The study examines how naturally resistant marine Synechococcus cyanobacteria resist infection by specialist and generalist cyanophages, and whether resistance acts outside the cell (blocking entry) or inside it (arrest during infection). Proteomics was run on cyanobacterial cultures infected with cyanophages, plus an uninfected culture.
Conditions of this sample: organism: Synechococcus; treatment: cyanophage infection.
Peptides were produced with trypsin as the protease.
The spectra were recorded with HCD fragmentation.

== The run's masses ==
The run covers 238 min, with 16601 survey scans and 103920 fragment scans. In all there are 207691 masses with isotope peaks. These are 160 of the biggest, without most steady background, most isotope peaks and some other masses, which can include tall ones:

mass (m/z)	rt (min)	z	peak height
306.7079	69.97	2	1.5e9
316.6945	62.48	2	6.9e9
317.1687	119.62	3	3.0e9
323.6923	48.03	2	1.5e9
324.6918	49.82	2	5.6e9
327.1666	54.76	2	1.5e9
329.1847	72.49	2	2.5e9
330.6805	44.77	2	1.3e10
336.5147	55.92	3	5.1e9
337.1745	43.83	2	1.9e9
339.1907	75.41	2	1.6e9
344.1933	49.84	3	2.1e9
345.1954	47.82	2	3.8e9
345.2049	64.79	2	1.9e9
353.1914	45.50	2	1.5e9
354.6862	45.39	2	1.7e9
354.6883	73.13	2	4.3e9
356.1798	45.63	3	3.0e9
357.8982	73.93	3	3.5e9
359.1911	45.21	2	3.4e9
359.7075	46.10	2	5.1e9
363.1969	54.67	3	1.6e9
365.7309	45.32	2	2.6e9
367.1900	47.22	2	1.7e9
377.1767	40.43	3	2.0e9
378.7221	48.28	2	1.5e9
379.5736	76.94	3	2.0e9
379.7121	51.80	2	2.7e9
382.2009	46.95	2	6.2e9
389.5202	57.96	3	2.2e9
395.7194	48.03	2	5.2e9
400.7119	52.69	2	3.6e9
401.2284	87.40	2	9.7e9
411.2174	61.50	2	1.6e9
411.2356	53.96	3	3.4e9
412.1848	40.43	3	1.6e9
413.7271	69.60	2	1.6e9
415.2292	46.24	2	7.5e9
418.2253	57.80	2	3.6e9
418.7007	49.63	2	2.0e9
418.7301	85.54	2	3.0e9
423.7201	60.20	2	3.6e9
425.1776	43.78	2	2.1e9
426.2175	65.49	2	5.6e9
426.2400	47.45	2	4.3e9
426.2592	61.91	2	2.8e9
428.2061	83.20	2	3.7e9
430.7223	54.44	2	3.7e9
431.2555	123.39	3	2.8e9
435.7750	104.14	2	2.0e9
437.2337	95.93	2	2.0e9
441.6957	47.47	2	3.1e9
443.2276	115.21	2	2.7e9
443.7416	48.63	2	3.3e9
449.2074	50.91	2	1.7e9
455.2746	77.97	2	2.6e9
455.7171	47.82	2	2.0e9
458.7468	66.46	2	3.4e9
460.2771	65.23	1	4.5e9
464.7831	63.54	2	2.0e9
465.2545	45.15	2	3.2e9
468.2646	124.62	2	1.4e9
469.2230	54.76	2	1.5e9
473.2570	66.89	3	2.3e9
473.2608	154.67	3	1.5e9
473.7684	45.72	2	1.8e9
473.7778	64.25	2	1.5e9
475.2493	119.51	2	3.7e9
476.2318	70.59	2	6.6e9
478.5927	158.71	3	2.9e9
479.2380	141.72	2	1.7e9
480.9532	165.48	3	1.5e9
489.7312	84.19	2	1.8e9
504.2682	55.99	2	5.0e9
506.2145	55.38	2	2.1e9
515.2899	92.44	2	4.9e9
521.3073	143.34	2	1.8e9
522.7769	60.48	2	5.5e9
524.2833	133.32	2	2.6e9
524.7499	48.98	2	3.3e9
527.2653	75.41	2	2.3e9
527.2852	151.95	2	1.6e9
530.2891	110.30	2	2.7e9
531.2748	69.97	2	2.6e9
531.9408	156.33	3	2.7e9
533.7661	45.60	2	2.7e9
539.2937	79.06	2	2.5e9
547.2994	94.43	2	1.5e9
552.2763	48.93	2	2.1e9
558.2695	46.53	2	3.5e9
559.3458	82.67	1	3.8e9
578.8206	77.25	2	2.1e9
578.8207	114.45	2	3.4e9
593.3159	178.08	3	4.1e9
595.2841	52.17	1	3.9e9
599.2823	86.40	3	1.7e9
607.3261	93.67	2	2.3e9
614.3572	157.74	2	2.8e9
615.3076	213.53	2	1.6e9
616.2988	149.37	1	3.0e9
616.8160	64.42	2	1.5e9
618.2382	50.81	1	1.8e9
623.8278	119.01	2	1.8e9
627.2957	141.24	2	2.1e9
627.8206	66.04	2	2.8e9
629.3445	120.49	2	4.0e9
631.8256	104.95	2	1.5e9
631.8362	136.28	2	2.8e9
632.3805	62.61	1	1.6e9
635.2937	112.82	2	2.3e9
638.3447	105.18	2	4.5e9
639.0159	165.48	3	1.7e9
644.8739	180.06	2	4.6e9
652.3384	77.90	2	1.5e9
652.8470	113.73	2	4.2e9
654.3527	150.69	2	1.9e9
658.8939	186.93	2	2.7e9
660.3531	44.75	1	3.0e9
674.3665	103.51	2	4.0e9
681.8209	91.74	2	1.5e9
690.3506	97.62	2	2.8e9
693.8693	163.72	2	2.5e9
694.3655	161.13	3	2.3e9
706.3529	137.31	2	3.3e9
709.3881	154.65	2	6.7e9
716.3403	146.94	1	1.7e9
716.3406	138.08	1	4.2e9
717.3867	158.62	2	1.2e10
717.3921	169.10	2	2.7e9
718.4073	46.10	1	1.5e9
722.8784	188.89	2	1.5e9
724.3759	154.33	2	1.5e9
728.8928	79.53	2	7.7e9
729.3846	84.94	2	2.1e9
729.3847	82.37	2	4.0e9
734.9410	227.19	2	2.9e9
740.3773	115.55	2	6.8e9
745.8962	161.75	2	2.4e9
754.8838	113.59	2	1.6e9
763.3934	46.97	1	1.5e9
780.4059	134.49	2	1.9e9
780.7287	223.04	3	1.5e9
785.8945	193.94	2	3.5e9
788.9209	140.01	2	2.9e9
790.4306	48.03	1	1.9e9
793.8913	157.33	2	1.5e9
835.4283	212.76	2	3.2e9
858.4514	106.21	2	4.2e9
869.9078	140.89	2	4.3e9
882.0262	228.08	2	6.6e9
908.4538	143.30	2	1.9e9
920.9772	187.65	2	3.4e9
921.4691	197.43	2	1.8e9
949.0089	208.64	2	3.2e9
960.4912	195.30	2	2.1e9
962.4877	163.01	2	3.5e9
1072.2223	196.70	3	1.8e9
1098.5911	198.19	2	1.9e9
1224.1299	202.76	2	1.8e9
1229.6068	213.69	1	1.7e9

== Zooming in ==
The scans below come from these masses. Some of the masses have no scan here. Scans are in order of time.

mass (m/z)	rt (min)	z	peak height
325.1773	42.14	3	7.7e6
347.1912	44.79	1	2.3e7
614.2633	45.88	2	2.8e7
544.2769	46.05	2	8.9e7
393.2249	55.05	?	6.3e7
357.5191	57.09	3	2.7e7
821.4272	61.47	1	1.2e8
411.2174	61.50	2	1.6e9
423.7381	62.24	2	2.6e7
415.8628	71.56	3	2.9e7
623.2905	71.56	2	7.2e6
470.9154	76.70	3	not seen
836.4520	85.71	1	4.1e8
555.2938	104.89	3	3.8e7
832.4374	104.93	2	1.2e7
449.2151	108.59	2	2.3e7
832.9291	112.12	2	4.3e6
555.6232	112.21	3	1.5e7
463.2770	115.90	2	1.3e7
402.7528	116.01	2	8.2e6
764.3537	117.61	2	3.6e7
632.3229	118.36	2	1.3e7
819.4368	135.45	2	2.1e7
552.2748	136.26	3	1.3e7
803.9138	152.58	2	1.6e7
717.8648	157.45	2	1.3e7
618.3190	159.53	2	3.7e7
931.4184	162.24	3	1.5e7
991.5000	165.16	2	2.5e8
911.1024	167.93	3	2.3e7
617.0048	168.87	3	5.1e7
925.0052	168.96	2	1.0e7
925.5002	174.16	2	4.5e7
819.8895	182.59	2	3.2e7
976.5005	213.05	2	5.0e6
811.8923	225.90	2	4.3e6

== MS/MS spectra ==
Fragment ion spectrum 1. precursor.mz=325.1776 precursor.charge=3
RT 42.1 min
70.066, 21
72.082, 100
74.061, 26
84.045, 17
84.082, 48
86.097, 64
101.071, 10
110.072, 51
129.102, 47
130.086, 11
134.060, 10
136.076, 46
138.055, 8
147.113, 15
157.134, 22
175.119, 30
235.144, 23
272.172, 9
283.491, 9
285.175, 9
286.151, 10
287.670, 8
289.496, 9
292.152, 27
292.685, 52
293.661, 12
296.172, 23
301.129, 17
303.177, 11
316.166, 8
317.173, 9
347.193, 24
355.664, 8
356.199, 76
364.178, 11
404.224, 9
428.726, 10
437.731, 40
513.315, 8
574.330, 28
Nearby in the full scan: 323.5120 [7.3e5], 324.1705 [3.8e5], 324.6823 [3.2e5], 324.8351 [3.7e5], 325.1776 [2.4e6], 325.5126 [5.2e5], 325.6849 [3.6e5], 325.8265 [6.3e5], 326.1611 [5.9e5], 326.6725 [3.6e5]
Plausible peptides:
  VYHSRPSK - good, 90%
Assigned peaks:
  70.066 immonium P
  72.082 immonium V
  74.061 y1++
  84.082 immonium K-NH3
  110.072 immonium H
  129.102 y1-H2O+
  130.086 y1-NH3+
  136.076 immonium Y
  147.113 y1+
  235.144 a2+
  287.670 y5++
  301.129 int YH
  347.193 y6-H2O++
  356.199 y6++
  428.726 y7-H2O++
  437.731 y7++
  574.330 y5+

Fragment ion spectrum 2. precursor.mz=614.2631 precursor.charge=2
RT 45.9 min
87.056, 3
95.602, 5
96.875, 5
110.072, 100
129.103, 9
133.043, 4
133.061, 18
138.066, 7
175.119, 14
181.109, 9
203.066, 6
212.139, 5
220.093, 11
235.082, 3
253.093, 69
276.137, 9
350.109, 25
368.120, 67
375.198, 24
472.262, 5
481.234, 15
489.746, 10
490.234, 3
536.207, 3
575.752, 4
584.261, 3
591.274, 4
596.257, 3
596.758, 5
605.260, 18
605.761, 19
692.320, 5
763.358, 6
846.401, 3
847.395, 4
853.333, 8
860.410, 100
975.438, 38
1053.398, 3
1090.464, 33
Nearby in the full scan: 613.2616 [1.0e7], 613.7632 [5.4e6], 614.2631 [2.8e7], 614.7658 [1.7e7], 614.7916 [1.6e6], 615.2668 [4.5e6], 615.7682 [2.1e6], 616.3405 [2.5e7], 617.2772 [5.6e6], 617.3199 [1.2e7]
Plausible peptides:
  HDDPATTDAER - good, 90%
Assigned peaks:
  110.072 immonium H
  175.119 y1+
  235.082 b2-H2O+
  253.093 b2+
  350.109 b3-H2O+
  368.120 b3+
  375.198 y3+
  536.207 b5+
  591.274 y5+
  605.260 p-H2O++
  605.761 p-H2O++ 13C
  692.320 y6+
  763.358 y7+
  853.333 b8+
  860.410 y8+
  975.438 y9+
  1090.464 y10+

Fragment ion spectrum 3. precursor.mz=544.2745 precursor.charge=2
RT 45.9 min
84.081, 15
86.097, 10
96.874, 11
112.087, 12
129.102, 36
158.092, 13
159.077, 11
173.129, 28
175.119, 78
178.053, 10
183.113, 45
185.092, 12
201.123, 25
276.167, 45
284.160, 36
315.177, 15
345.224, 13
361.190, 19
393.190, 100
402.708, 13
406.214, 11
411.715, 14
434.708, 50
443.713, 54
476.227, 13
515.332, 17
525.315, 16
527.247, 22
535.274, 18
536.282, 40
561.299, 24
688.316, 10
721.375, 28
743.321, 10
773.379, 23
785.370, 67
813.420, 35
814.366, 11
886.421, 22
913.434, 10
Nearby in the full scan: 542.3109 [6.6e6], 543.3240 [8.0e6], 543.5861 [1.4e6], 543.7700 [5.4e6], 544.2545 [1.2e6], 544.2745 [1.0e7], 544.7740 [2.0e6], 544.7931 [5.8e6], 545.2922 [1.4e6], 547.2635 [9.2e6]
Plausible peptides:
  VTTPSM(ox)AHAR selected as M+1 - fair, 70%
  other - speculative, 30%
Assigned peaks:
  112.087 immonium R-NH3
  158.092 y1-NH3+
  173.129 a2+
  175.119 y1+
  183.113 b2-H2O+
  185.092 int PS
  201.123 b2+
  284.160 b3-H2O+
  361.190 y7-CH4SO++
  393.190 y7++
  411.715 y8-CH4SO++
  434.708 y8-H2O++
  443.713 y8++
  688.316 y6+
  721.375 y7-CH4SO+
  785.370 y7+
  886.421 y8+

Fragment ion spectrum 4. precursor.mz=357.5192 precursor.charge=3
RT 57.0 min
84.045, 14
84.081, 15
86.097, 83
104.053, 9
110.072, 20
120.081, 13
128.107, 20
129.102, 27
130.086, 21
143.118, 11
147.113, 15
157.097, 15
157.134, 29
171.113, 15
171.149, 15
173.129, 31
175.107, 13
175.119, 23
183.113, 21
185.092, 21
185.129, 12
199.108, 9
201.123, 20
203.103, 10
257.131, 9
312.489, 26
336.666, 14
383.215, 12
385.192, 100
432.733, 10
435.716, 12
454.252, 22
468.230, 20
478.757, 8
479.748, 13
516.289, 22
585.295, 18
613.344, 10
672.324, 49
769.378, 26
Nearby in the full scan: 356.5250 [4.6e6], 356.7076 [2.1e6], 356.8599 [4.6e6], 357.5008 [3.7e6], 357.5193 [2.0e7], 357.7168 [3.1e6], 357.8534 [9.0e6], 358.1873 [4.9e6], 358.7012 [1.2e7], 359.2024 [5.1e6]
Plausible peptides:
  VTTPSMAHAR - firm, 99%
Assigned peaks:
  104.053 immonium M
  110.072 immonium H
  157.097 int PS-CO
  171.113 int TP-CO
  173.129 a2+
  175.107 int TT-CO
  175.119 y1+
  183.113 b2-H2O+
  185.092 int PS
  199.108 int TP
  201.123 b2+
  203.103 int TT
  257.131 y7+++
  336.666 y6++
  383.215 y3+
  385.192 y7++
  435.716 y8++
  454.252 y4+
  585.295 y5+
  672.324 y6+
  769.378 y7+

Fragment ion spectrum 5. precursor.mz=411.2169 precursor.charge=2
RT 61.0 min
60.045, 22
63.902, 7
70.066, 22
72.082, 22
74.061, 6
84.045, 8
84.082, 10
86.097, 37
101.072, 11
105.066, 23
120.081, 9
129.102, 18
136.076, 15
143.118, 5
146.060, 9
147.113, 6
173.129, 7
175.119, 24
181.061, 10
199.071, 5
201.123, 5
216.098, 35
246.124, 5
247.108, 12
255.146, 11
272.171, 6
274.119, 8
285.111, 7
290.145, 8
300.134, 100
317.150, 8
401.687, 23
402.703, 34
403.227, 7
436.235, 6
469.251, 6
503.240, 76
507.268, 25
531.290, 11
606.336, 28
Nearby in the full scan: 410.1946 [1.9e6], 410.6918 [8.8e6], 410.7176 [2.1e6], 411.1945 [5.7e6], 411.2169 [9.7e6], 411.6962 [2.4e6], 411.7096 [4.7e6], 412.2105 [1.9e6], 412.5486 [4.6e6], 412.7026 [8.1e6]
Plausible peptides:
  SQVAFNR - firm, 98%
Assigned peaks:
  60.045 a1+
  72.082 immonium V
  84.045 immonium Q-NH3
  101.072 immonium Q
  120.081 immonium F
  175.119 y1+
  199.071 b2-NH3+
  216.098 b2+
  402.703 p-NH3++
  436.235 y3+
  507.268 y4+
  606.336 y5+

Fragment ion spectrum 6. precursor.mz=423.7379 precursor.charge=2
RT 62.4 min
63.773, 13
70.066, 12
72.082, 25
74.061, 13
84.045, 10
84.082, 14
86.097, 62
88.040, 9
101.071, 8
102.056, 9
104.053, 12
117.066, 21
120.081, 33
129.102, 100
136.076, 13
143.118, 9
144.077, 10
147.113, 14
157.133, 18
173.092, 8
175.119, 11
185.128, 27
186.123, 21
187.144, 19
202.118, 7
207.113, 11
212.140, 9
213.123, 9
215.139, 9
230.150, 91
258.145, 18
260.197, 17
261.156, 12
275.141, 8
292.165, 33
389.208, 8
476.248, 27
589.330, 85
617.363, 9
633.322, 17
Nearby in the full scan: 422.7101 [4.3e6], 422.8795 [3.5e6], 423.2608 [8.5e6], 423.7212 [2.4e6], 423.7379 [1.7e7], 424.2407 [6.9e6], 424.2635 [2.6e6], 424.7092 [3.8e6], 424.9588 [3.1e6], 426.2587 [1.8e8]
Plausible peptides:
  TLIEGAGGK selected as M+1 - tentative, 50%
  other - tentative, 50%
Assigned peaks:
  74.061 a1+
  84.045 immonium E-H2O
  84.082 immonium K-NH3
  86.097 immonium L/I
  102.056 immonium E
  129.102 y1-H2O+
  147.113 y1+
  186.123 y2-H2O+
  187.144 a2+
  215.139 b2+
  261.156 y3+
  389.208 y5+

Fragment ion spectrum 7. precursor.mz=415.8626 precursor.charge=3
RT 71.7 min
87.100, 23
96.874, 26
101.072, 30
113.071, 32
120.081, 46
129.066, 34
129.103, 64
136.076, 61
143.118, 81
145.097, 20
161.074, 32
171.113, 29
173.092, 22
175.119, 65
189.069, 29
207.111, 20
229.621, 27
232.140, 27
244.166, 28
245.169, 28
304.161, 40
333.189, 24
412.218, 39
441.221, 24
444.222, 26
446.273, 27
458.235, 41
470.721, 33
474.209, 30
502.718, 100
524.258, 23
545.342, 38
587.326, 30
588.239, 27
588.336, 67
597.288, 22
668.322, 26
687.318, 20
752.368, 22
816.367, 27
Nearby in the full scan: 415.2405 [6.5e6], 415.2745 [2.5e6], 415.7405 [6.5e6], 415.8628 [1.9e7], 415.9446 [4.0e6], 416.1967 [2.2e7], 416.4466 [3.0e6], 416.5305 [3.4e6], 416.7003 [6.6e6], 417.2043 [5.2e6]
Plausible peptides:
  AGLGMEVM(ox)HER - firm, 99%
Assigned peaks:
  101.072 a2+
  129.066 b2+
  175.119 y1+
  304.161 y2+
  441.221 y3+
  470.721 y8-CH4SO++
  474.209 y7++
  502.718 y8++
  524.258 y4-CH4SO+
  687.318 y5+
  752.368 y6-CH4SO+
  816.367 y6+

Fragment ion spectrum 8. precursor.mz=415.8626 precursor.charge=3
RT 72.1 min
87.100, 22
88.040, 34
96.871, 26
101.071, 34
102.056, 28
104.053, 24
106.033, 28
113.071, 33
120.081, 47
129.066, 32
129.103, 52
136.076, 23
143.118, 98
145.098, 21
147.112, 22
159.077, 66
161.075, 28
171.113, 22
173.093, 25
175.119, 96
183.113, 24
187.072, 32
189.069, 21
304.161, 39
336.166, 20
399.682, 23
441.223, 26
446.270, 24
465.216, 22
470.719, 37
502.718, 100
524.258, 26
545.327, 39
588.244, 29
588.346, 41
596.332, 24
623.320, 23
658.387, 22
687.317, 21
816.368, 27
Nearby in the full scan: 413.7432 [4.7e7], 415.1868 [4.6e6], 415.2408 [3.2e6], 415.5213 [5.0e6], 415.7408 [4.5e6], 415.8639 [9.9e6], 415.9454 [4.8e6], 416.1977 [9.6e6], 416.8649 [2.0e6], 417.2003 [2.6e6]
Same precursor as scan 7 and at about the same time. The peaks in common include scan 7's b2+, y1+, y2+, y3+, y5+, y6+ and y8++.
Plausible peptides:
  AGLGMEVM(ox)HER - firm, 98%
Assigned peaks:
  101.071 a2+
  102.056 immonium E
  104.053 immonium M
  129.066 b2+
  175.119 y1+
  304.161 y2+
  399.682 y6-H2O++
  441.223 y3+
  470.719 y8-CH4SO++
  502.718 y8++
  524.258 y4-CH4SO+
  687.317 y5+
  816.368 y6+

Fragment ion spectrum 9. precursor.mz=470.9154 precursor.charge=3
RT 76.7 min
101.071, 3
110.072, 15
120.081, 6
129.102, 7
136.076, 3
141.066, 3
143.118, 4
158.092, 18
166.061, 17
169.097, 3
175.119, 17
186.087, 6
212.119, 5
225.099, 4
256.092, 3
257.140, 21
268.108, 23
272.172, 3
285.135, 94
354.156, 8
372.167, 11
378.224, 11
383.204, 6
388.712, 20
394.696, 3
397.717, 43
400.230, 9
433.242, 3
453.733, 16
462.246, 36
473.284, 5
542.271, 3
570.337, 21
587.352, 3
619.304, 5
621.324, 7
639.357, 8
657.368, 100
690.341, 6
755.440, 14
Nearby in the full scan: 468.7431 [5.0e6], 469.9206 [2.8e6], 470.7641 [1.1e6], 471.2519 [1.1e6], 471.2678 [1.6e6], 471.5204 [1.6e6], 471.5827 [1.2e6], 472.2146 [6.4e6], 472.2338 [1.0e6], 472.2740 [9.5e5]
Plausible peptides:
  KTDYLVAGEAAGSK selected as M+1 - fair, 80%
  other - speculative, 20%
Assigned peaks:
  129.102 y1-H2O+
  136.076 immonium Y
  433.242 y5+
  619.304 y7+
  621.324 b5+
  690.341 y8+

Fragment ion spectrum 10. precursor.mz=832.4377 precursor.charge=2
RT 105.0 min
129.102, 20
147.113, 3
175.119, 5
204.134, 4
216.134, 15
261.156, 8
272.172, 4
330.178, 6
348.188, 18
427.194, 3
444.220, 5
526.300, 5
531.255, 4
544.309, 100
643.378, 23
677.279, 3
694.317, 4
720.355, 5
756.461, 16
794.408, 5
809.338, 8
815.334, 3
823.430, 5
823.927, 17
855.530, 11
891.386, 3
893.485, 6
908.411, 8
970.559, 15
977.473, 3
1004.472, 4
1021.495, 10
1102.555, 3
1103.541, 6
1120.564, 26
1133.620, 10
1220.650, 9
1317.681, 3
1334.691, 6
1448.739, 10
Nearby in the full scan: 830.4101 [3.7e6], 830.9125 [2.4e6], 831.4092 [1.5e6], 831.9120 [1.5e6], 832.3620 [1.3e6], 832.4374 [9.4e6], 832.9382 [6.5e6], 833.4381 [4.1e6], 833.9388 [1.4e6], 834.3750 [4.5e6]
Plausible peptides:
  SKNNSYDVIVPVSGGK - firm, 99%
Assigned peaks:
  129.102 y1-H2O+
  147.113 y1+
  204.134 y2+
  216.134 b2+
  261.156 y3+
  330.178 b3+
  348.188 y4+
  427.194 b4-NH3+
  444.220 b4+
  526.300 y6-H2O+
  531.255 b5+
  544.309 y6+
  643.378 y7+
  694.317 b6+
  756.461 y8+
  809.338 b7+
  823.430 p-H2O++
  823.927 p-NH3++
  855.530 y9+
  891.386 b8-NH3+
  908.411 b8+
  970.559 y10+
  1004.472 b9-NH3+
  1021.495 b9+
  1102.555 b10-H2O+
  1103.541 b10-NH3+
  1120.564 b10+
  1133.620 y11+
  1220.650 y12+
  1334.691 y13+
  1448.739 y14+

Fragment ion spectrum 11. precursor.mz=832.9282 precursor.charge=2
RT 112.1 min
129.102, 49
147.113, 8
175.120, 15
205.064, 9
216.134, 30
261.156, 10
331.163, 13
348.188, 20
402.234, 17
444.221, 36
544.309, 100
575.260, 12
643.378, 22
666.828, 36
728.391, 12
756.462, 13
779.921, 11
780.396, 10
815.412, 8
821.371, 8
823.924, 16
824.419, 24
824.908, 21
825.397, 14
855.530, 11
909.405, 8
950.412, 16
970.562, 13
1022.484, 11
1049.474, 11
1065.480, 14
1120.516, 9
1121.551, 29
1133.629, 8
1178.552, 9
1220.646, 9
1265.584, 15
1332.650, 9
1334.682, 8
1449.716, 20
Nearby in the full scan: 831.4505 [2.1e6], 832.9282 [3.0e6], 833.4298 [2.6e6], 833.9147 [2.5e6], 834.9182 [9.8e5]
Relative to scan 10, the neutral mass is about 0.98 Da heavier. The peaks in common include scan 10's y6+, y7+, y8+, y9+, y10+, y11+, y12+ and y13+. Moved by the same mass: scan 10's b3+ to 331.163, b8+ to 909.405, b9+ to 1022.484, b10+ to 1121.551, y14+ to 1449.716.
Plausible peptides:
  SKN(deam)NSYDVIVPVSGGK - firm, 98%
Assigned peaks:
  129.102 y1-H2O+
  147.113 y1+
  216.134 b2+
  261.156 y3+
  331.163 b3+
  348.188 y4+
  544.309 y6+
  643.378 y7+
  756.462 y8+
  823.924 p-H2O++
  824.419 p-NH3++
  855.530 y9+
  909.405 b8+
  970.562 y10+
  1022.484 b9+
  1121.551 b10+
  1133.629 y11+
  1220.646 y12+
  1334.682 y13+
  1449.716 y14+

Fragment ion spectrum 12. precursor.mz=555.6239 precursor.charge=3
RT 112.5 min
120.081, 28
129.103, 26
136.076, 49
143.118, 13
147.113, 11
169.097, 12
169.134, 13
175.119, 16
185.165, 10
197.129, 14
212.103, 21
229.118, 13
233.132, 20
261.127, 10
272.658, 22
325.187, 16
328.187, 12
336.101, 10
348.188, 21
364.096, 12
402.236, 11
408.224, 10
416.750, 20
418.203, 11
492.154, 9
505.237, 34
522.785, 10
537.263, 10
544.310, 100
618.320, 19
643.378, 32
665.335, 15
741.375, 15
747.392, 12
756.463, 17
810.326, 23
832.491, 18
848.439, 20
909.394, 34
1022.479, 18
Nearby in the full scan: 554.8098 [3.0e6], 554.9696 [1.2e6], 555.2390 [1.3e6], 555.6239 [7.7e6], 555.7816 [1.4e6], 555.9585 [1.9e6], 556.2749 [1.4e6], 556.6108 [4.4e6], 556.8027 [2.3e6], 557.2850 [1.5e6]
Plausible peptides:
  SKNN(deam)SYDVIVPVSGGK - tentative, 45%
  SKN(deam)NSYDVIVPVSGGK - tentative, 40%
  other - speculative, 15%
Assigned peaks (top candidate):
  129.103 y1-H2O+
  136.076 immonium Y
  147.113 y1+
  169.134 int VP-CO
  197.129 int VP
  272.658 y6++
  328.187 int DVI
  348.188 y4+
  544.310 y6+
  643.378 y7+
  756.463 y8+
  810.326 b7+
  909.394 b8+
  1022.479 b9+

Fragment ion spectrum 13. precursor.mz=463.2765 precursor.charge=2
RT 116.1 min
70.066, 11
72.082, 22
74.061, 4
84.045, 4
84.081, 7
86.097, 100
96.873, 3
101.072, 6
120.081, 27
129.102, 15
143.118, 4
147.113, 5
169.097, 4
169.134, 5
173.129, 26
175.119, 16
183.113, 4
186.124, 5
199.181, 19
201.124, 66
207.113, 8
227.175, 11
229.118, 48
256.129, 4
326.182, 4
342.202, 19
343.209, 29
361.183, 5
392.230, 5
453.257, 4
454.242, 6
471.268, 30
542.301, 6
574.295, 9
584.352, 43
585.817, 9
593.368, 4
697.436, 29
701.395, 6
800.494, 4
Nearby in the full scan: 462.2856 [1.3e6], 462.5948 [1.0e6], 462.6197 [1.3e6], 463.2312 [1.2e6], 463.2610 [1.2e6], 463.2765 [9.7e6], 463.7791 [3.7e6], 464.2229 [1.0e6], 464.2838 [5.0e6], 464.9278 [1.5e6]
Plausible peptides:
  DLLLQPAR - firm, 99%
Assigned peaks:
  70.066 immonium P
  84.045 immonium Q-NH3
  86.097 immonium L/I
  101.072 immonium Q
  169.097 int PA
  175.119 y1+
  199.181 int LL-CO
  201.124 a2+
  227.175 int LL
  229.118 b2+
  326.182 y3-NH3+
  342.202 b3+
  343.209 y3+
  453.257 y4-H2O+
  454.242 y4-NH3+
  471.268 y4+
  584.352 y5+
  697.436 y6+

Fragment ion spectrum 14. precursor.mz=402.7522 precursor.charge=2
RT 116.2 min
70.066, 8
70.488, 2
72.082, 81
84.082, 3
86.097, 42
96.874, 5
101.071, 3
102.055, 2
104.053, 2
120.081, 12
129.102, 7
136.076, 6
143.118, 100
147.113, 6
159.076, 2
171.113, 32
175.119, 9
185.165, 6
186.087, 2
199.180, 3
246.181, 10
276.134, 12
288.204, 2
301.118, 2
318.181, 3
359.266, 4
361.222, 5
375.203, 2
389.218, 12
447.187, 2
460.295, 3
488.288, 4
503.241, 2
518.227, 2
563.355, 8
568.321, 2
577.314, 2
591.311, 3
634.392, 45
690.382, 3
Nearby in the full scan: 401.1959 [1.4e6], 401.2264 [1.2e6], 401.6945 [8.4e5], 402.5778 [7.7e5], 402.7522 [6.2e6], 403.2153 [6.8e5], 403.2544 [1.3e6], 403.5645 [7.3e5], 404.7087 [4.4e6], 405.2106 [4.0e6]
Plausible peptides:
  AVAGFLVK - firm, 98%
Assigned peaks:
  72.082 immonium V
  84.082 immonium K-NH3
  86.097 immonium L/I
  120.081 immonium F
  129.102 y1-H2O+
  143.118 a2+
  147.113 y1+
  171.113 b2+
  246.181 y2+
  276.134 int AGF
  318.181 int GFL
  359.266 y3+
  375.203 int VAGF
  389.218 int AGFL
  563.355 y5+
  634.392 y6+

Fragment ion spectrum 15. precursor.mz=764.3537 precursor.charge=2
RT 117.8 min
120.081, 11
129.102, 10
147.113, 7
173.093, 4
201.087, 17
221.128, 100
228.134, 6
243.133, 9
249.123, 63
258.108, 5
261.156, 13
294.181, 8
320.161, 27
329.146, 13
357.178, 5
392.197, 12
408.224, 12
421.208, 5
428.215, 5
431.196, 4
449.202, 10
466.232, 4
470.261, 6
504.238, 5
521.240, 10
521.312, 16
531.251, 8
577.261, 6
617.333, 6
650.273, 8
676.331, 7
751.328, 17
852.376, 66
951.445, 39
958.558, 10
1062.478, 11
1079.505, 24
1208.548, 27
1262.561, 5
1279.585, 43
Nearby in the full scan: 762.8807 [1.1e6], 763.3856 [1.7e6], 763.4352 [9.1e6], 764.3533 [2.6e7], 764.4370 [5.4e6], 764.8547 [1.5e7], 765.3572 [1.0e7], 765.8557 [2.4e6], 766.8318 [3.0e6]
Plausible peptides:
  TFAEQVTTEEMNK - firm, 99%
Assigned peaks:
  120.081 immonium F
  129.102 y1-H2O+
  147.113 y1+
  173.093 int AE-CO
  201.087 int AE
  221.128 a2+
  228.134 int QV
  249.123 b2+
  258.108 int EQ
  261.156 y2+
  320.161 b3+
  329.146 int AEQ
  357.178 int EQV
  392.197 y3+
  421.208 a4+
  428.215 int AEQV
  431.196 b4-H2O+
  449.202 b4+
  521.240 y4+
  531.251 y9-H2O++
  577.261 b5+
  676.331 b6+
  751.328 y6+
  852.376 y7+
  951.445 y8+
  1062.478 y9-NH3+
  1079.505 y9+
  1208.548 y10+
  1262.561 y11-NH3+
  1279.585 y11+

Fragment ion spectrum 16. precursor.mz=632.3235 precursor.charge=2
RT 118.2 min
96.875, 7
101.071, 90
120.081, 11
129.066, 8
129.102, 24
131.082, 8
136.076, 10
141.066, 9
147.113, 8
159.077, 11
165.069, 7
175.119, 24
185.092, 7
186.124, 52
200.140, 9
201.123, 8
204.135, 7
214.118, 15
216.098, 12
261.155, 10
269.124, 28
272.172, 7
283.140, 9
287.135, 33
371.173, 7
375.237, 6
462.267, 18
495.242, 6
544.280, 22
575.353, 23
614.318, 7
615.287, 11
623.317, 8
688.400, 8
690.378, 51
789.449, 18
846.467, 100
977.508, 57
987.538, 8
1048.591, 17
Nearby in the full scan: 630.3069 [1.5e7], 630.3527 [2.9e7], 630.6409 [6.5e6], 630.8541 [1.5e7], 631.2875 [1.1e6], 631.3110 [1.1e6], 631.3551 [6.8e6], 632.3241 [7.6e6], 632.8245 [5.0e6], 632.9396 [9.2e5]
Plausible peptides:
  ASQMGVDLSTVR - firm, 99%
Assigned peaks:
  101.071 immonium Q
  131.082 a2+
  141.066 b2-H2O+
  159.077 b2+
  175.119 y1+
  201.123 int LS
  216.098 int SQ
  269.124 b3-H2O+
  287.135 b3+
  375.237 y3+
  462.267 y4+
  544.280 y10-H2O++
  575.353 y5+
  623.317 p-H2O++
  690.378 y6+
  789.449 y7+
  846.467 y8+
  977.508 y9+

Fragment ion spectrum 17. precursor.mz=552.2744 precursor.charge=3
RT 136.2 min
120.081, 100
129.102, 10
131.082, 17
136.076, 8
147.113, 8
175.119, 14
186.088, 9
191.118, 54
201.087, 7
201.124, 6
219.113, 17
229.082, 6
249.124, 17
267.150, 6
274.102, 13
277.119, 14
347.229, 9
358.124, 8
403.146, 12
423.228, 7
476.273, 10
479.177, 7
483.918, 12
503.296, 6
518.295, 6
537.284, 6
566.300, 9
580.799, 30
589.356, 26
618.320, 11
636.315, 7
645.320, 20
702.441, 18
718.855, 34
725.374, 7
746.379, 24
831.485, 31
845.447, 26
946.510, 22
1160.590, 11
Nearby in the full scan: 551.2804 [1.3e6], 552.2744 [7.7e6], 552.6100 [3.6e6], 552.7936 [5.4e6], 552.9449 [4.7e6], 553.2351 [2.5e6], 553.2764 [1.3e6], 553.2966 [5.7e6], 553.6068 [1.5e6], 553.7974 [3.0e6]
Plausible peptides:
  AFFESDIVQDEAKR - firm, 99%
Assigned peaks:
  120.081 immonium F
  175.119 y1+
  191.118 a2+
  201.087 int EA
  219.113 b2+
  249.124 int FE-CO
  277.119 int FE
  423.228 y7++
  479.177 int FESD
  503.296 y4+
  537.284 y9++
  580.799 y10++
  618.320 y5+
  636.315 y11-H2O++
  645.320 y11++
  718.855 y12++
  746.379 y6+
  845.447 y7+
  1160.590 y10+

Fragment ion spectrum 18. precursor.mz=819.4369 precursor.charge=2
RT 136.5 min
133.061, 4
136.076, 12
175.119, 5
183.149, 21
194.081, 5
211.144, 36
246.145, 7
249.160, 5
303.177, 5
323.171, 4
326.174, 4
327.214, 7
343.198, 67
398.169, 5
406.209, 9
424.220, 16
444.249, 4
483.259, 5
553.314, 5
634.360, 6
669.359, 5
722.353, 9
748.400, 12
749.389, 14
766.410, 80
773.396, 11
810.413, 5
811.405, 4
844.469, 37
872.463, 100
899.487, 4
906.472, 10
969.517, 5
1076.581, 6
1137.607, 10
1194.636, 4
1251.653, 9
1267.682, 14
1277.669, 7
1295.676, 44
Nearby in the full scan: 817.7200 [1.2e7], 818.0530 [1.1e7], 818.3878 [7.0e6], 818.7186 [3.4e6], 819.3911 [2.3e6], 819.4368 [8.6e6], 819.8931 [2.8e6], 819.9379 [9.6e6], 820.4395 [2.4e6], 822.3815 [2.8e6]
Plausible peptides: unassigned

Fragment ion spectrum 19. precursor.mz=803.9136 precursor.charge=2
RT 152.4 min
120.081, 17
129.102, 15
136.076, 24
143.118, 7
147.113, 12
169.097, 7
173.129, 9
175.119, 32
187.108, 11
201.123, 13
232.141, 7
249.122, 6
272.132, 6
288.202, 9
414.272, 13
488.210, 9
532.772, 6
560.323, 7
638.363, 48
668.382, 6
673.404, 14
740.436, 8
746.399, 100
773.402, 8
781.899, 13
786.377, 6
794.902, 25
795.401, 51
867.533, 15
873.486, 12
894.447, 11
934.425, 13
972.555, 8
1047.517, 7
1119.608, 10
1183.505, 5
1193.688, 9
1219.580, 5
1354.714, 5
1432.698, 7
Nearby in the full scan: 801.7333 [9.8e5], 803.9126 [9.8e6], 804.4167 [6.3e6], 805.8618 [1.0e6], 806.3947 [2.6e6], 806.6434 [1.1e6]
Plausible peptides:
  DTDRFVAELATVNR - firm, 99%
Assigned peaks:
  120.081 immonium F
  173.129 int TV-CO
  175.119 y1+
  201.123 int TV
  272.132 y2-NH3+
  488.210 b4+
  560.323 y5+
  638.363 y11++
  673.404 y6+
  746.399 y13++
  794.902 p-H2O++
  795.401 p-NH3++
  873.486 y8+
  934.425 b8+
  972.555 y9+
  1047.517 b9+
  1119.608 y10+
  1219.580 b11+
  1432.698 b13+

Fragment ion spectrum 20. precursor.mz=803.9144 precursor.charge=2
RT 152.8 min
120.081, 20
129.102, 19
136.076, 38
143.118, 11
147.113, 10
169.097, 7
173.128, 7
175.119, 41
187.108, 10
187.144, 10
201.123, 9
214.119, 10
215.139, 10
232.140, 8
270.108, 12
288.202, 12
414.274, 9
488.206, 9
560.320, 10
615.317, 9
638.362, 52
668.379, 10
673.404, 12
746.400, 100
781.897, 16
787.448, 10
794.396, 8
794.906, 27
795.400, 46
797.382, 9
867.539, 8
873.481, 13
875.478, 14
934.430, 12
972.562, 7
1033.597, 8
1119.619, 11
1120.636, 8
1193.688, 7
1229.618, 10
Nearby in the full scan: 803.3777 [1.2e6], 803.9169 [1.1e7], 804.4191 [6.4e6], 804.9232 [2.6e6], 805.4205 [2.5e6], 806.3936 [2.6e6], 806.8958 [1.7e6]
The same precursor as scan 19 and at about the same time. Shared peaks include that scan's y1+, y5+, y6+, y8+, y9+, y10+, y11++ and y13++.
Plausible peptides:
  DTDRFVAELATVNR - firm, 99%
Assigned peaks:
  120.081 immonium F
  173.128 int TV-CO
  175.119 y1+
  201.123 int TV
  214.119 int VN
  488.206 b4+
  560.320 y5+
  638.362 y11++
  673.404 y6+
  746.400 y13++
  794.906 p-H2O++
  795.400 p-NH3++
  873.481 y8+
  934.430 b8+
  972.562 y9+
  1119.619 y10+

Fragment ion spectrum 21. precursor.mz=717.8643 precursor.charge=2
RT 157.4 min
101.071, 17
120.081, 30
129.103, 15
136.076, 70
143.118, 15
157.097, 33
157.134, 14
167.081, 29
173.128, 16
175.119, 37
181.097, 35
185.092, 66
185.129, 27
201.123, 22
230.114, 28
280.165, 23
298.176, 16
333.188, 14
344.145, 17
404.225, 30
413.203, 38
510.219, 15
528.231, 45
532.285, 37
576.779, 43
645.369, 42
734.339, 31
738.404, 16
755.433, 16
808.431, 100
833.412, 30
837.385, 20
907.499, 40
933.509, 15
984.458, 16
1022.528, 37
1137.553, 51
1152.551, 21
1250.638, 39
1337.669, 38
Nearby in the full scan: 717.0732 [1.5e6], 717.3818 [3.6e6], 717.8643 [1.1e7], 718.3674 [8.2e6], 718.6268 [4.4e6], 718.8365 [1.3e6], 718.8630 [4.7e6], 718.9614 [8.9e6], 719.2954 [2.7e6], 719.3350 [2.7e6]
Plausible peptides:
  PSLDDVYLQATGR - firm, 99%
Assigned peaks:
  101.071 immonium Q
  136.076 immonium Y
  157.097 a2+
  167.081 b2-H2O+
  173.128 int SL-CO
  175.119 y1+
  185.092 b2+
  201.123 int SL
  230.114 int ATG
  280.165 b3-H2O+
  298.176 b3+
  333.188 y3+
  344.145 int LDD
  404.225 y4+
  413.203 b4+
  510.219 b5-H2O+
  528.231 b5+
  532.285 y5+
  645.369 y6+
  808.431 y7+
  907.499 y8+
  1022.528 y9+
  1137.553 y10+
  1250.638 y11+
  1337.669 y12+

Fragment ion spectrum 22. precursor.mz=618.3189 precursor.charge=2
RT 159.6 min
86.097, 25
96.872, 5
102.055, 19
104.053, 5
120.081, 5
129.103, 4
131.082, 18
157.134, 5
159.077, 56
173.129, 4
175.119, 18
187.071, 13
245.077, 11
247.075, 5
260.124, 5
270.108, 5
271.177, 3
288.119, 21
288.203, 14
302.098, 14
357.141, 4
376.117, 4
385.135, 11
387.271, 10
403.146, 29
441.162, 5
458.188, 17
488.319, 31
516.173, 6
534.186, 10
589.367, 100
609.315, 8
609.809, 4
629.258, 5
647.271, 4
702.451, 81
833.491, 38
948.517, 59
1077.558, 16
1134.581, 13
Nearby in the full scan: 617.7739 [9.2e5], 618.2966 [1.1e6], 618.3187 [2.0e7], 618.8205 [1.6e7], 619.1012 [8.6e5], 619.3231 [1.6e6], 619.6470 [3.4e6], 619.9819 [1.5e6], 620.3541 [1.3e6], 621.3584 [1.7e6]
Plausible peptides:
  TGEDMLTTVLR - firm, 99%
Assigned peaks:
  86.097 immonium L/I
  102.055 immonium E
  104.053 immonium M
  131.082 a2+
  159.077 b2+
  175.119 y1+
  187.071 int GE
  245.077 int ED
  247.075 int DM
  260.124 a3+
  270.108 b3-H2O+
  271.177 y2-NH3+
  288.119 b3+
  288.203 y2+
  302.098 int GED
  376.117 int EDM
  385.135 b4-H2O+
  387.271 y3+
  403.146 b4+
  488.319 y4+
  516.173 b5-H2O+
  534.186 b5+
  589.367 y5+
  609.315 p-H2O++
  609.809 p-NH3++
  629.258 b6-H2O+
  647.271 b6+
  702.451 y6+
  833.491 y7+
  948.517 y8+
  1077.558 y9+
  1134.581 y10+

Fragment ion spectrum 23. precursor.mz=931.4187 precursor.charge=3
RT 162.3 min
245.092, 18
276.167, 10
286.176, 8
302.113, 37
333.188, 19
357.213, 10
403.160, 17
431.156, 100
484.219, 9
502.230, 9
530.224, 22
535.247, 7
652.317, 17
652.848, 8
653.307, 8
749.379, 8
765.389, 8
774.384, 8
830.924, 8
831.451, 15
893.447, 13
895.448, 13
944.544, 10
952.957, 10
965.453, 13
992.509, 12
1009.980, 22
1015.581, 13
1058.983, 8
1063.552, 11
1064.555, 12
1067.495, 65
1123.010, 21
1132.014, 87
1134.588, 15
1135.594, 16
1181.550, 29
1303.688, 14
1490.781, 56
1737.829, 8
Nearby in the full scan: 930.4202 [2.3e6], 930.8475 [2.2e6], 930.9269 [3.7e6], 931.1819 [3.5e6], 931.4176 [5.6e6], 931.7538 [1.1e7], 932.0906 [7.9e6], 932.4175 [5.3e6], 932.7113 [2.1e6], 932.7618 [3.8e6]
Plausible peptides:
  FN(-nh3)GEVEDNDELDEPIKSETLSDGTR - fair, 70%
  other - speculative, 30%
Assigned peaks:
  245.092 b2+
  276.167 y2+
  302.113 b3+
  333.188 y3+
  403.160 a4+
  431.156 b4+
  502.230 a5+
  530.224 b5+
  535.247 y5+
  749.379 y7+
  774.384 y14++
  830.924 y15++
  895.448 y16++
  952.957 y17++
  965.453 y9+
  1009.980 y18++
  1058.983 y19-NH3++
  1067.495 y19++
  1123.010 y20-H2O++
  1132.014 y20++
  1181.550 y21++
  1303.688 y12+

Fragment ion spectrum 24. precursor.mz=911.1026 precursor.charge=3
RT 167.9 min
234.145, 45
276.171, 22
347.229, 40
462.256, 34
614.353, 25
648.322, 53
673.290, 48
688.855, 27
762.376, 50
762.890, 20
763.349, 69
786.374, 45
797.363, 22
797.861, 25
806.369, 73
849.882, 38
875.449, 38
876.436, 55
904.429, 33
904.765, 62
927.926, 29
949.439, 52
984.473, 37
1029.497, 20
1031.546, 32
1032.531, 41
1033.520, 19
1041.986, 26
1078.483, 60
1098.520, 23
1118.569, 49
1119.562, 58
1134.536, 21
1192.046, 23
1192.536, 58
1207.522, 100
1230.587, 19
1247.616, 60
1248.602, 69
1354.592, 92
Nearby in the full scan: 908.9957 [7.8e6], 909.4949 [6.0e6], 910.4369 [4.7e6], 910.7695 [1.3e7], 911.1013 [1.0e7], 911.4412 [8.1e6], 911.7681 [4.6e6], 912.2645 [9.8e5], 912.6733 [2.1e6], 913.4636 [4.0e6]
Plausible peptides: no confident match
Some peaks fit a peptide that may have been co-isolated: TREGNDLYEEFKESGVINADDLSK, 3+, precursor 910.44. Ions: y2+ 234.145, y3+ 347.229, y4+ 462.256, y6+ 648.322, b6+ 673.290, b7+ 786.374, y8+ 875.449, b8+ 949.439, b9+ 1078.483, y11+ 1118.569, b10+ 1207.522, y12+ 1247.616, b11+ 1354.592

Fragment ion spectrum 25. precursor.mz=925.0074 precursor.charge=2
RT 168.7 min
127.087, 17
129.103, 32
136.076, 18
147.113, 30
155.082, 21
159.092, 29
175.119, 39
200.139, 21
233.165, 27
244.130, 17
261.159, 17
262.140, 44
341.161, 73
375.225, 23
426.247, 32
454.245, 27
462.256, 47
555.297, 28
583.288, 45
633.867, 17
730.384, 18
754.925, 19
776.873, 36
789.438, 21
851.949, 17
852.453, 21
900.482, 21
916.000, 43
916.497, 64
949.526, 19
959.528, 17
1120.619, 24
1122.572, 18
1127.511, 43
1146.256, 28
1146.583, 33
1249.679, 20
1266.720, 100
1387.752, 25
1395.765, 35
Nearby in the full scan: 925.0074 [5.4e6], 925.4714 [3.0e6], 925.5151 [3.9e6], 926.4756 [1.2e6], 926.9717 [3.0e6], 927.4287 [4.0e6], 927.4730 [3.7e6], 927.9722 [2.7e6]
Plausible peptides:
  GPWLEPLRGPNGLSLDK - firm, 99%
Assigned peaks:
  127.087 a2+
  129.103 y1-H2O+
  147.113 y1+
  155.082 b2+
  159.092 immonium W
  244.130 y2-H2O+
  262.140 y2+
  341.161 b3+
  375.225 y3+
  426.247 a4+
  454.245 b4+
  462.256 y4+
  555.297 a5+
  583.288 b5+
  633.867 y12++
  754.925 y14++
  851.949 b16++
  852.453 b16++ 13C
  900.482 y9+
  916.000 p-H2O++
  916.497 p-NH3++
  949.526 b8+
  1266.720 y12+
  1387.752 b13+
  1395.765 y13+

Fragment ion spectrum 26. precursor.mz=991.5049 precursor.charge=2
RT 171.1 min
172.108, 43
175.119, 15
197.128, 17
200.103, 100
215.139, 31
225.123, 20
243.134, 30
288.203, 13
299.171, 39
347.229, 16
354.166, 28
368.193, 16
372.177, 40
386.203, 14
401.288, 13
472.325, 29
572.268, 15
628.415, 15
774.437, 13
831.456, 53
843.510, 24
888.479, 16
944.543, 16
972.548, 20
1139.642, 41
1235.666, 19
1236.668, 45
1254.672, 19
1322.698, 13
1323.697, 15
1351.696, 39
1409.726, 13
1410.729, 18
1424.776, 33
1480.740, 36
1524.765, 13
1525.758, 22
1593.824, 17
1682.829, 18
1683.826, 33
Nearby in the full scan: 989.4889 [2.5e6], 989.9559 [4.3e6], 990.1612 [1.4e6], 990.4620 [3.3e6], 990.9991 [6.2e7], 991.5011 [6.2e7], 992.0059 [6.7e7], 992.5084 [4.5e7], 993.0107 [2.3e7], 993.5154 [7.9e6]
Plausible peptides: not identified

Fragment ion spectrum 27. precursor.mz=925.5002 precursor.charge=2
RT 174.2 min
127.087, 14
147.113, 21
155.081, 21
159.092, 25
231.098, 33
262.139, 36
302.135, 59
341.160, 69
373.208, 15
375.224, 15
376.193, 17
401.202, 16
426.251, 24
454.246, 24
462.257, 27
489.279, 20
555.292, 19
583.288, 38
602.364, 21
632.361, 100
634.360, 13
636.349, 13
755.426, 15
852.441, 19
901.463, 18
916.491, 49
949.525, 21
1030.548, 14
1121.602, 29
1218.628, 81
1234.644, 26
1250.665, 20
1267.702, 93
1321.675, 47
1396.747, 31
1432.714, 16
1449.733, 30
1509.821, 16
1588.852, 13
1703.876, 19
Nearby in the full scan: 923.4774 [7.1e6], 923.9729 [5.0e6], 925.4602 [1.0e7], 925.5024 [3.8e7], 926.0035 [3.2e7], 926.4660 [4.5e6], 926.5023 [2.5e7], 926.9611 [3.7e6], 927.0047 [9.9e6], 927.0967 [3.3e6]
Relative to scan 25, this peptide measures about 0.99 Da heavier. The peaks in common include scan 25's b3+, b4+, b5+, b8+, y1+, y2+, y3+ and y4+. Shifted by that mass, divided by the ion's charge: scan 25's b16++ to 852.441, y9+ to 901.463, y12+ to 1267.702, y12++ to 634.360, y13+ to 1396.747.
Plausible peptides:
  GPWLEPLRGPN(deam)GLSLDK - firm, 99%
Assigned peaks:
  127.087 a2+
  147.113 y1+
  155.081 b2+
  159.092 immonium W
  262.139 y2+
  341.160 b3+
  375.224 y3+
  426.251 a4+
  454.246 b4+
  462.257 y4+
  555.292 a5+
  583.288 b5+
  632.361 y6+
  634.360 y12++
  636.349 int PLRGPN(deam)
  852.441 b16++
  901.463 y9+
  916.491 p-H2O++
  949.525 b8+
  1218.628 b11+
  1250.665 y12-NH3+
  1267.702 y12+
  1396.747 y13+
  1509.821 y14+
  1588.852 b15+
  1703.876 b16+

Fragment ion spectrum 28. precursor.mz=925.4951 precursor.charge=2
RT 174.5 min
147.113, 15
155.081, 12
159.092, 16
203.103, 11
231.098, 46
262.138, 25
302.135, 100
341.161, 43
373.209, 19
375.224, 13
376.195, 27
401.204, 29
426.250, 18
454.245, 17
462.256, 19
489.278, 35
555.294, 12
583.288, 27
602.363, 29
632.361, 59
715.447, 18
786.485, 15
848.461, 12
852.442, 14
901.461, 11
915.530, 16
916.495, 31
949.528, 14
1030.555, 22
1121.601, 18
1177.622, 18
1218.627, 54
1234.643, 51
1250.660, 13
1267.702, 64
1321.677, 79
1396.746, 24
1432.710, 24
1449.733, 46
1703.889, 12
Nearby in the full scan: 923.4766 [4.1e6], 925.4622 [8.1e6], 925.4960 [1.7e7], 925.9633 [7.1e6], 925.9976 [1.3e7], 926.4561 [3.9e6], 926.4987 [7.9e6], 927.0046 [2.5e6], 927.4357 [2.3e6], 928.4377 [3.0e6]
Same precursor as scan 27 and at about the same time. The peaks in common include that scan's y1+, y2+, y3+, y4+, y6+, y9+, y12+ and y13+.
Plausible peptides:
  GPWLEPLRGPN(deam)GLSLDK - firm, 99%
Assigned peaks:
  147.113 y1+
  155.081 b2+
  159.092 immonium W
  262.138 y2+
  341.161 b3+
  375.224 y3+
  426.250 a4+
  454.245 b4+
  462.256 y4+
  555.294 a5+
  583.288 b5+
  632.361 y6+
  848.461 y15++
  852.442 b16++
  901.461 y9+
  916.495 p-H2O++
  949.528 b8+
  1218.627 b11+
  1267.702 y12+
  1396.746 y13+
  1703.889 b16+

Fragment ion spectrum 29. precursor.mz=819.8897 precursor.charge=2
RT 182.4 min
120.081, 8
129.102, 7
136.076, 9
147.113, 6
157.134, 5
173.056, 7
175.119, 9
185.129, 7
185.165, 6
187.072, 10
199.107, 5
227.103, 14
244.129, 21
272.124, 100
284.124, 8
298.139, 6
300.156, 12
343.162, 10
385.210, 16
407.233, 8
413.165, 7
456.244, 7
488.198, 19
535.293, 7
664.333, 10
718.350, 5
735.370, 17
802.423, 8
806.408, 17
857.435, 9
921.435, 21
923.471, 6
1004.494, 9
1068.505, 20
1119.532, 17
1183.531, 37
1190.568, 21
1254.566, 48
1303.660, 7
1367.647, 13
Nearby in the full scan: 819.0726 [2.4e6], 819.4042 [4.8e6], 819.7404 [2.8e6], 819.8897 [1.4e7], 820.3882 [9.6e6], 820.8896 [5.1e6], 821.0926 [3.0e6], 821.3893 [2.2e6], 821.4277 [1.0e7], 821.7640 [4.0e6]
Plausible peptides:
  DGVIADFDAAEQM(ox)LK - firm, 99%
Assigned peaks:
  120.081 immonium F
  129.102 y1-H2O+
  147.113 y1+
  157.134 int IA-CO
  173.056 b2+
  185.129 int IA
  187.072 int AD
  244.129 a3+
  272.124 b3+
  300.156 int IAD
  385.210 b4+
  407.233 y3+
  456.244 b5+
  535.293 y4+
  664.333 y5+
  735.370 y6+
  806.408 y7+
  857.435 y8-CH4SO+
  921.435 y8+
  1068.505 y9+
  1119.532 y10-CH4SO+
  1183.531 y10+
  1190.568 y11-CH4SO+
  1254.566 y11+
  1303.660 y12-CH4SO+
  1367.647 y12+

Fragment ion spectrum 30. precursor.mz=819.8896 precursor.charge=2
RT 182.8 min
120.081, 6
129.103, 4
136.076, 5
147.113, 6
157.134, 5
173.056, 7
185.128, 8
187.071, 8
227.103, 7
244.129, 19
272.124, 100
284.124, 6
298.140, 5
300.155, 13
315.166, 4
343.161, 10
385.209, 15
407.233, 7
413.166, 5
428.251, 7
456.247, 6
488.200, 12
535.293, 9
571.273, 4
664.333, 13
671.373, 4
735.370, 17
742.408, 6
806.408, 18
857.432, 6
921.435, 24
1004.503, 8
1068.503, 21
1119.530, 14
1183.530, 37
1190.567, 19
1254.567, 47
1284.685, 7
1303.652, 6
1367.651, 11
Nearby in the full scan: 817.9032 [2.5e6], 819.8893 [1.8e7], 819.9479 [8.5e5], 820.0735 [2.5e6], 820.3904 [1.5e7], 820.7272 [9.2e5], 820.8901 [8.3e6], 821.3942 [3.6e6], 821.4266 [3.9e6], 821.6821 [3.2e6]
Same precursor as scan 29 and at about the same time. Shared peaks include scan 29's y5+, y6+, y7+, y8+, y9+, y10+, y11+ and y12+.
Plausible peptides:
  DGVIADFDAAEQM(ox)LK - firm, 99%
Assigned peaks:
  120.081 immonium F
  129.103 y1-H2O+
  147.113 y1+
  157.134 int IA-CO
  173.056 b2+
  185.128 int IA
  187.071 int AD
  244.129 a3+
  272.124 b3+
  300.155 int IAD
  385.209 b4+
  407.233 y3+
  428.251 a5+
  456.247 b5+
  535.293 y4+
  571.273 b6+
  664.333 y5+
  671.373 y6-CH4SO+
  735.370 y6+
  742.408 y7-CH4SO+
  806.408 y7+
  857.432 y8-CH4SO+
  921.435 y8+
  1004.503 y9-CH4SO+
  1068.503 y9+
  1119.530 y10-CH4SO+
  1183.530 y10+
  1190.567 y11-CH4SO+
  1254.567 y11+
  1303.652 y12-CH4SO+
  1367.651 y12+

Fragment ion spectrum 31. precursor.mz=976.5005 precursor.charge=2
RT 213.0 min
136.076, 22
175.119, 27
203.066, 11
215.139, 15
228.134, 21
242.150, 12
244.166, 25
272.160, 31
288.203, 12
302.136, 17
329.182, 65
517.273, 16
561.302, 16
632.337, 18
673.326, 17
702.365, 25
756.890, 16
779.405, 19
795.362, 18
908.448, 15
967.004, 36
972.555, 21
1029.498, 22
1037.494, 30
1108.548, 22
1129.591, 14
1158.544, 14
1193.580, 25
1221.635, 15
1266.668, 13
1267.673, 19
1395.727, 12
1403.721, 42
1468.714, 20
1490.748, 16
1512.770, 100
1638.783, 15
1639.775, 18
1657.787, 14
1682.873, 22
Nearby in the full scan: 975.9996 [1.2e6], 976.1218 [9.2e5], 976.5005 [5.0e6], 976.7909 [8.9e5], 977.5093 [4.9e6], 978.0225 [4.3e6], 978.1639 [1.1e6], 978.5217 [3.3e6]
Plausible peptides:
  GELQQQGYALLC(cam)VAFPR selected as M+2 - speculative, 25%
  SDQLERFTHAHRDLAR - speculative, 15%
  GELQQQ(deam)GYALLC(cam)VAFPR selected as M+1 - speculative, 10%
  other - tentative, 50%
Assigned peaks (top candidate):
  136.076 immonium Y
  175.119 y1+
  272.160 a3+
  967.004 p-NH3++
  1266.668 y11+
  1267.673 y11+ 13C

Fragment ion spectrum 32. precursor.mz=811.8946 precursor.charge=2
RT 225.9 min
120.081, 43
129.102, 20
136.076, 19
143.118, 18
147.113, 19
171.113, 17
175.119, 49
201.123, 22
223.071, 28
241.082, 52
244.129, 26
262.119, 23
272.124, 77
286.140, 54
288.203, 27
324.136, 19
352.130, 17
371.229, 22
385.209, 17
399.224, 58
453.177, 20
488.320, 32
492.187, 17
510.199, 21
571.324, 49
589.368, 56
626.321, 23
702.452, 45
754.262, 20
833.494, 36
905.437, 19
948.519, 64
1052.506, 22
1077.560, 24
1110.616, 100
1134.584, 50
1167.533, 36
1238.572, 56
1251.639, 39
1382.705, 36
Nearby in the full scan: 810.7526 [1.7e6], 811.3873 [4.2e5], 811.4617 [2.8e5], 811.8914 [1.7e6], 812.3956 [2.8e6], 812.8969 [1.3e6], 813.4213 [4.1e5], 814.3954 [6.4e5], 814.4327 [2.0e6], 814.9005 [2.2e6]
Compared with scan 30, this peptide measures about 15.99 Da lighter. Recurring here: scan 30's b3+, b4+ and y1+. Shifted by that mass: that scan's y8+ to 905.437, y9+ to 1052.506, y10+ to 1167.533, y11+ to 1238.572.
Plausible peptides:
  DGVIADFDAAEQMLK - good, 90%
Assigned peaks:
  120.081 immonium F
  129.102 y1-H2O+
  147.113 y1+
  244.129 a3+
  272.124 b3+
  385.209 b4+
  399.224 int VIAD
  905.437 y8+
  1052.506 y9+
  1167.533 y10+
  1238.572 y11+

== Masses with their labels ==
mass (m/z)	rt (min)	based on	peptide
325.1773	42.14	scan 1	VYHSRPSK
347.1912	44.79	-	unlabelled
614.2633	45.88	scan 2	HDDPATTDAER
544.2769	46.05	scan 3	VTTPSM(ox)AHAR selected as M+1 (uncertain)
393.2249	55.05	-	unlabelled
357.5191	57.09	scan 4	VTTPSMAHAR
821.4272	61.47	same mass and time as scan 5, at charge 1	SQVAFNR
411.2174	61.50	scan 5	SQVAFNR
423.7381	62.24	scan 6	TLIEGAGGK selected as M+1 (only a guess)
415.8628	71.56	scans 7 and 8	AGLGMEVM(ox)HER
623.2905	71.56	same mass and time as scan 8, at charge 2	AGLGMEVM(ox)HER
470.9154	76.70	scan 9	KTDYLVAGEAAGSK selected as M+1 (uncertain)
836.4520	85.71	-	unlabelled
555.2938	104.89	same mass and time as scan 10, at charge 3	SKNNSYDVIVPVSGGK
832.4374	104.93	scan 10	SKNNSYDVIVPVSGGK
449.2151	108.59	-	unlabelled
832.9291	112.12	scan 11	SKN(deam)NSYDVIVPVSGGK
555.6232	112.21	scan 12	SKNN(deam)SYDVIVPVSGGK (site uncertain)
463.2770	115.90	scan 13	DLLLQPAR
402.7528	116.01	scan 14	AVAGFLVK
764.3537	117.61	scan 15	TFAEQVTTEEMNK
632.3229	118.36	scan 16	ASQMGVDLSTVR
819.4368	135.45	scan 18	unlabelled
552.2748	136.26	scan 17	AFFESDIVQDEAKR
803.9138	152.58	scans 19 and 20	DTDRFVAELATVNR
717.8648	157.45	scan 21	PSLDDVYLQATGR
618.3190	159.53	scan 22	TGEDMLTTVLR
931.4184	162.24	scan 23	FN(-nh3)GEVEDNDELDEPIKSETLSDGTR (uncertain)
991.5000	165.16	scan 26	unlabelled
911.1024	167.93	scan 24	unlabelled
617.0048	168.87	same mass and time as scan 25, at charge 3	GPWLEPLRGPNGLSLDK
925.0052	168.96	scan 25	GPWLEPLRGPNGLSLDK
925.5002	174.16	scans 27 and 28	GPWLEPLRGPN(deam)GLSLDK
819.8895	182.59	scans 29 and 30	DGVIADFDAAEQM(ox)LK
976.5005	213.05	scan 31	GELQQQGYALLC(cam)VAFPR selected as M+2 (only a guess)
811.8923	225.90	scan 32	DGVIADFDAAEQMLK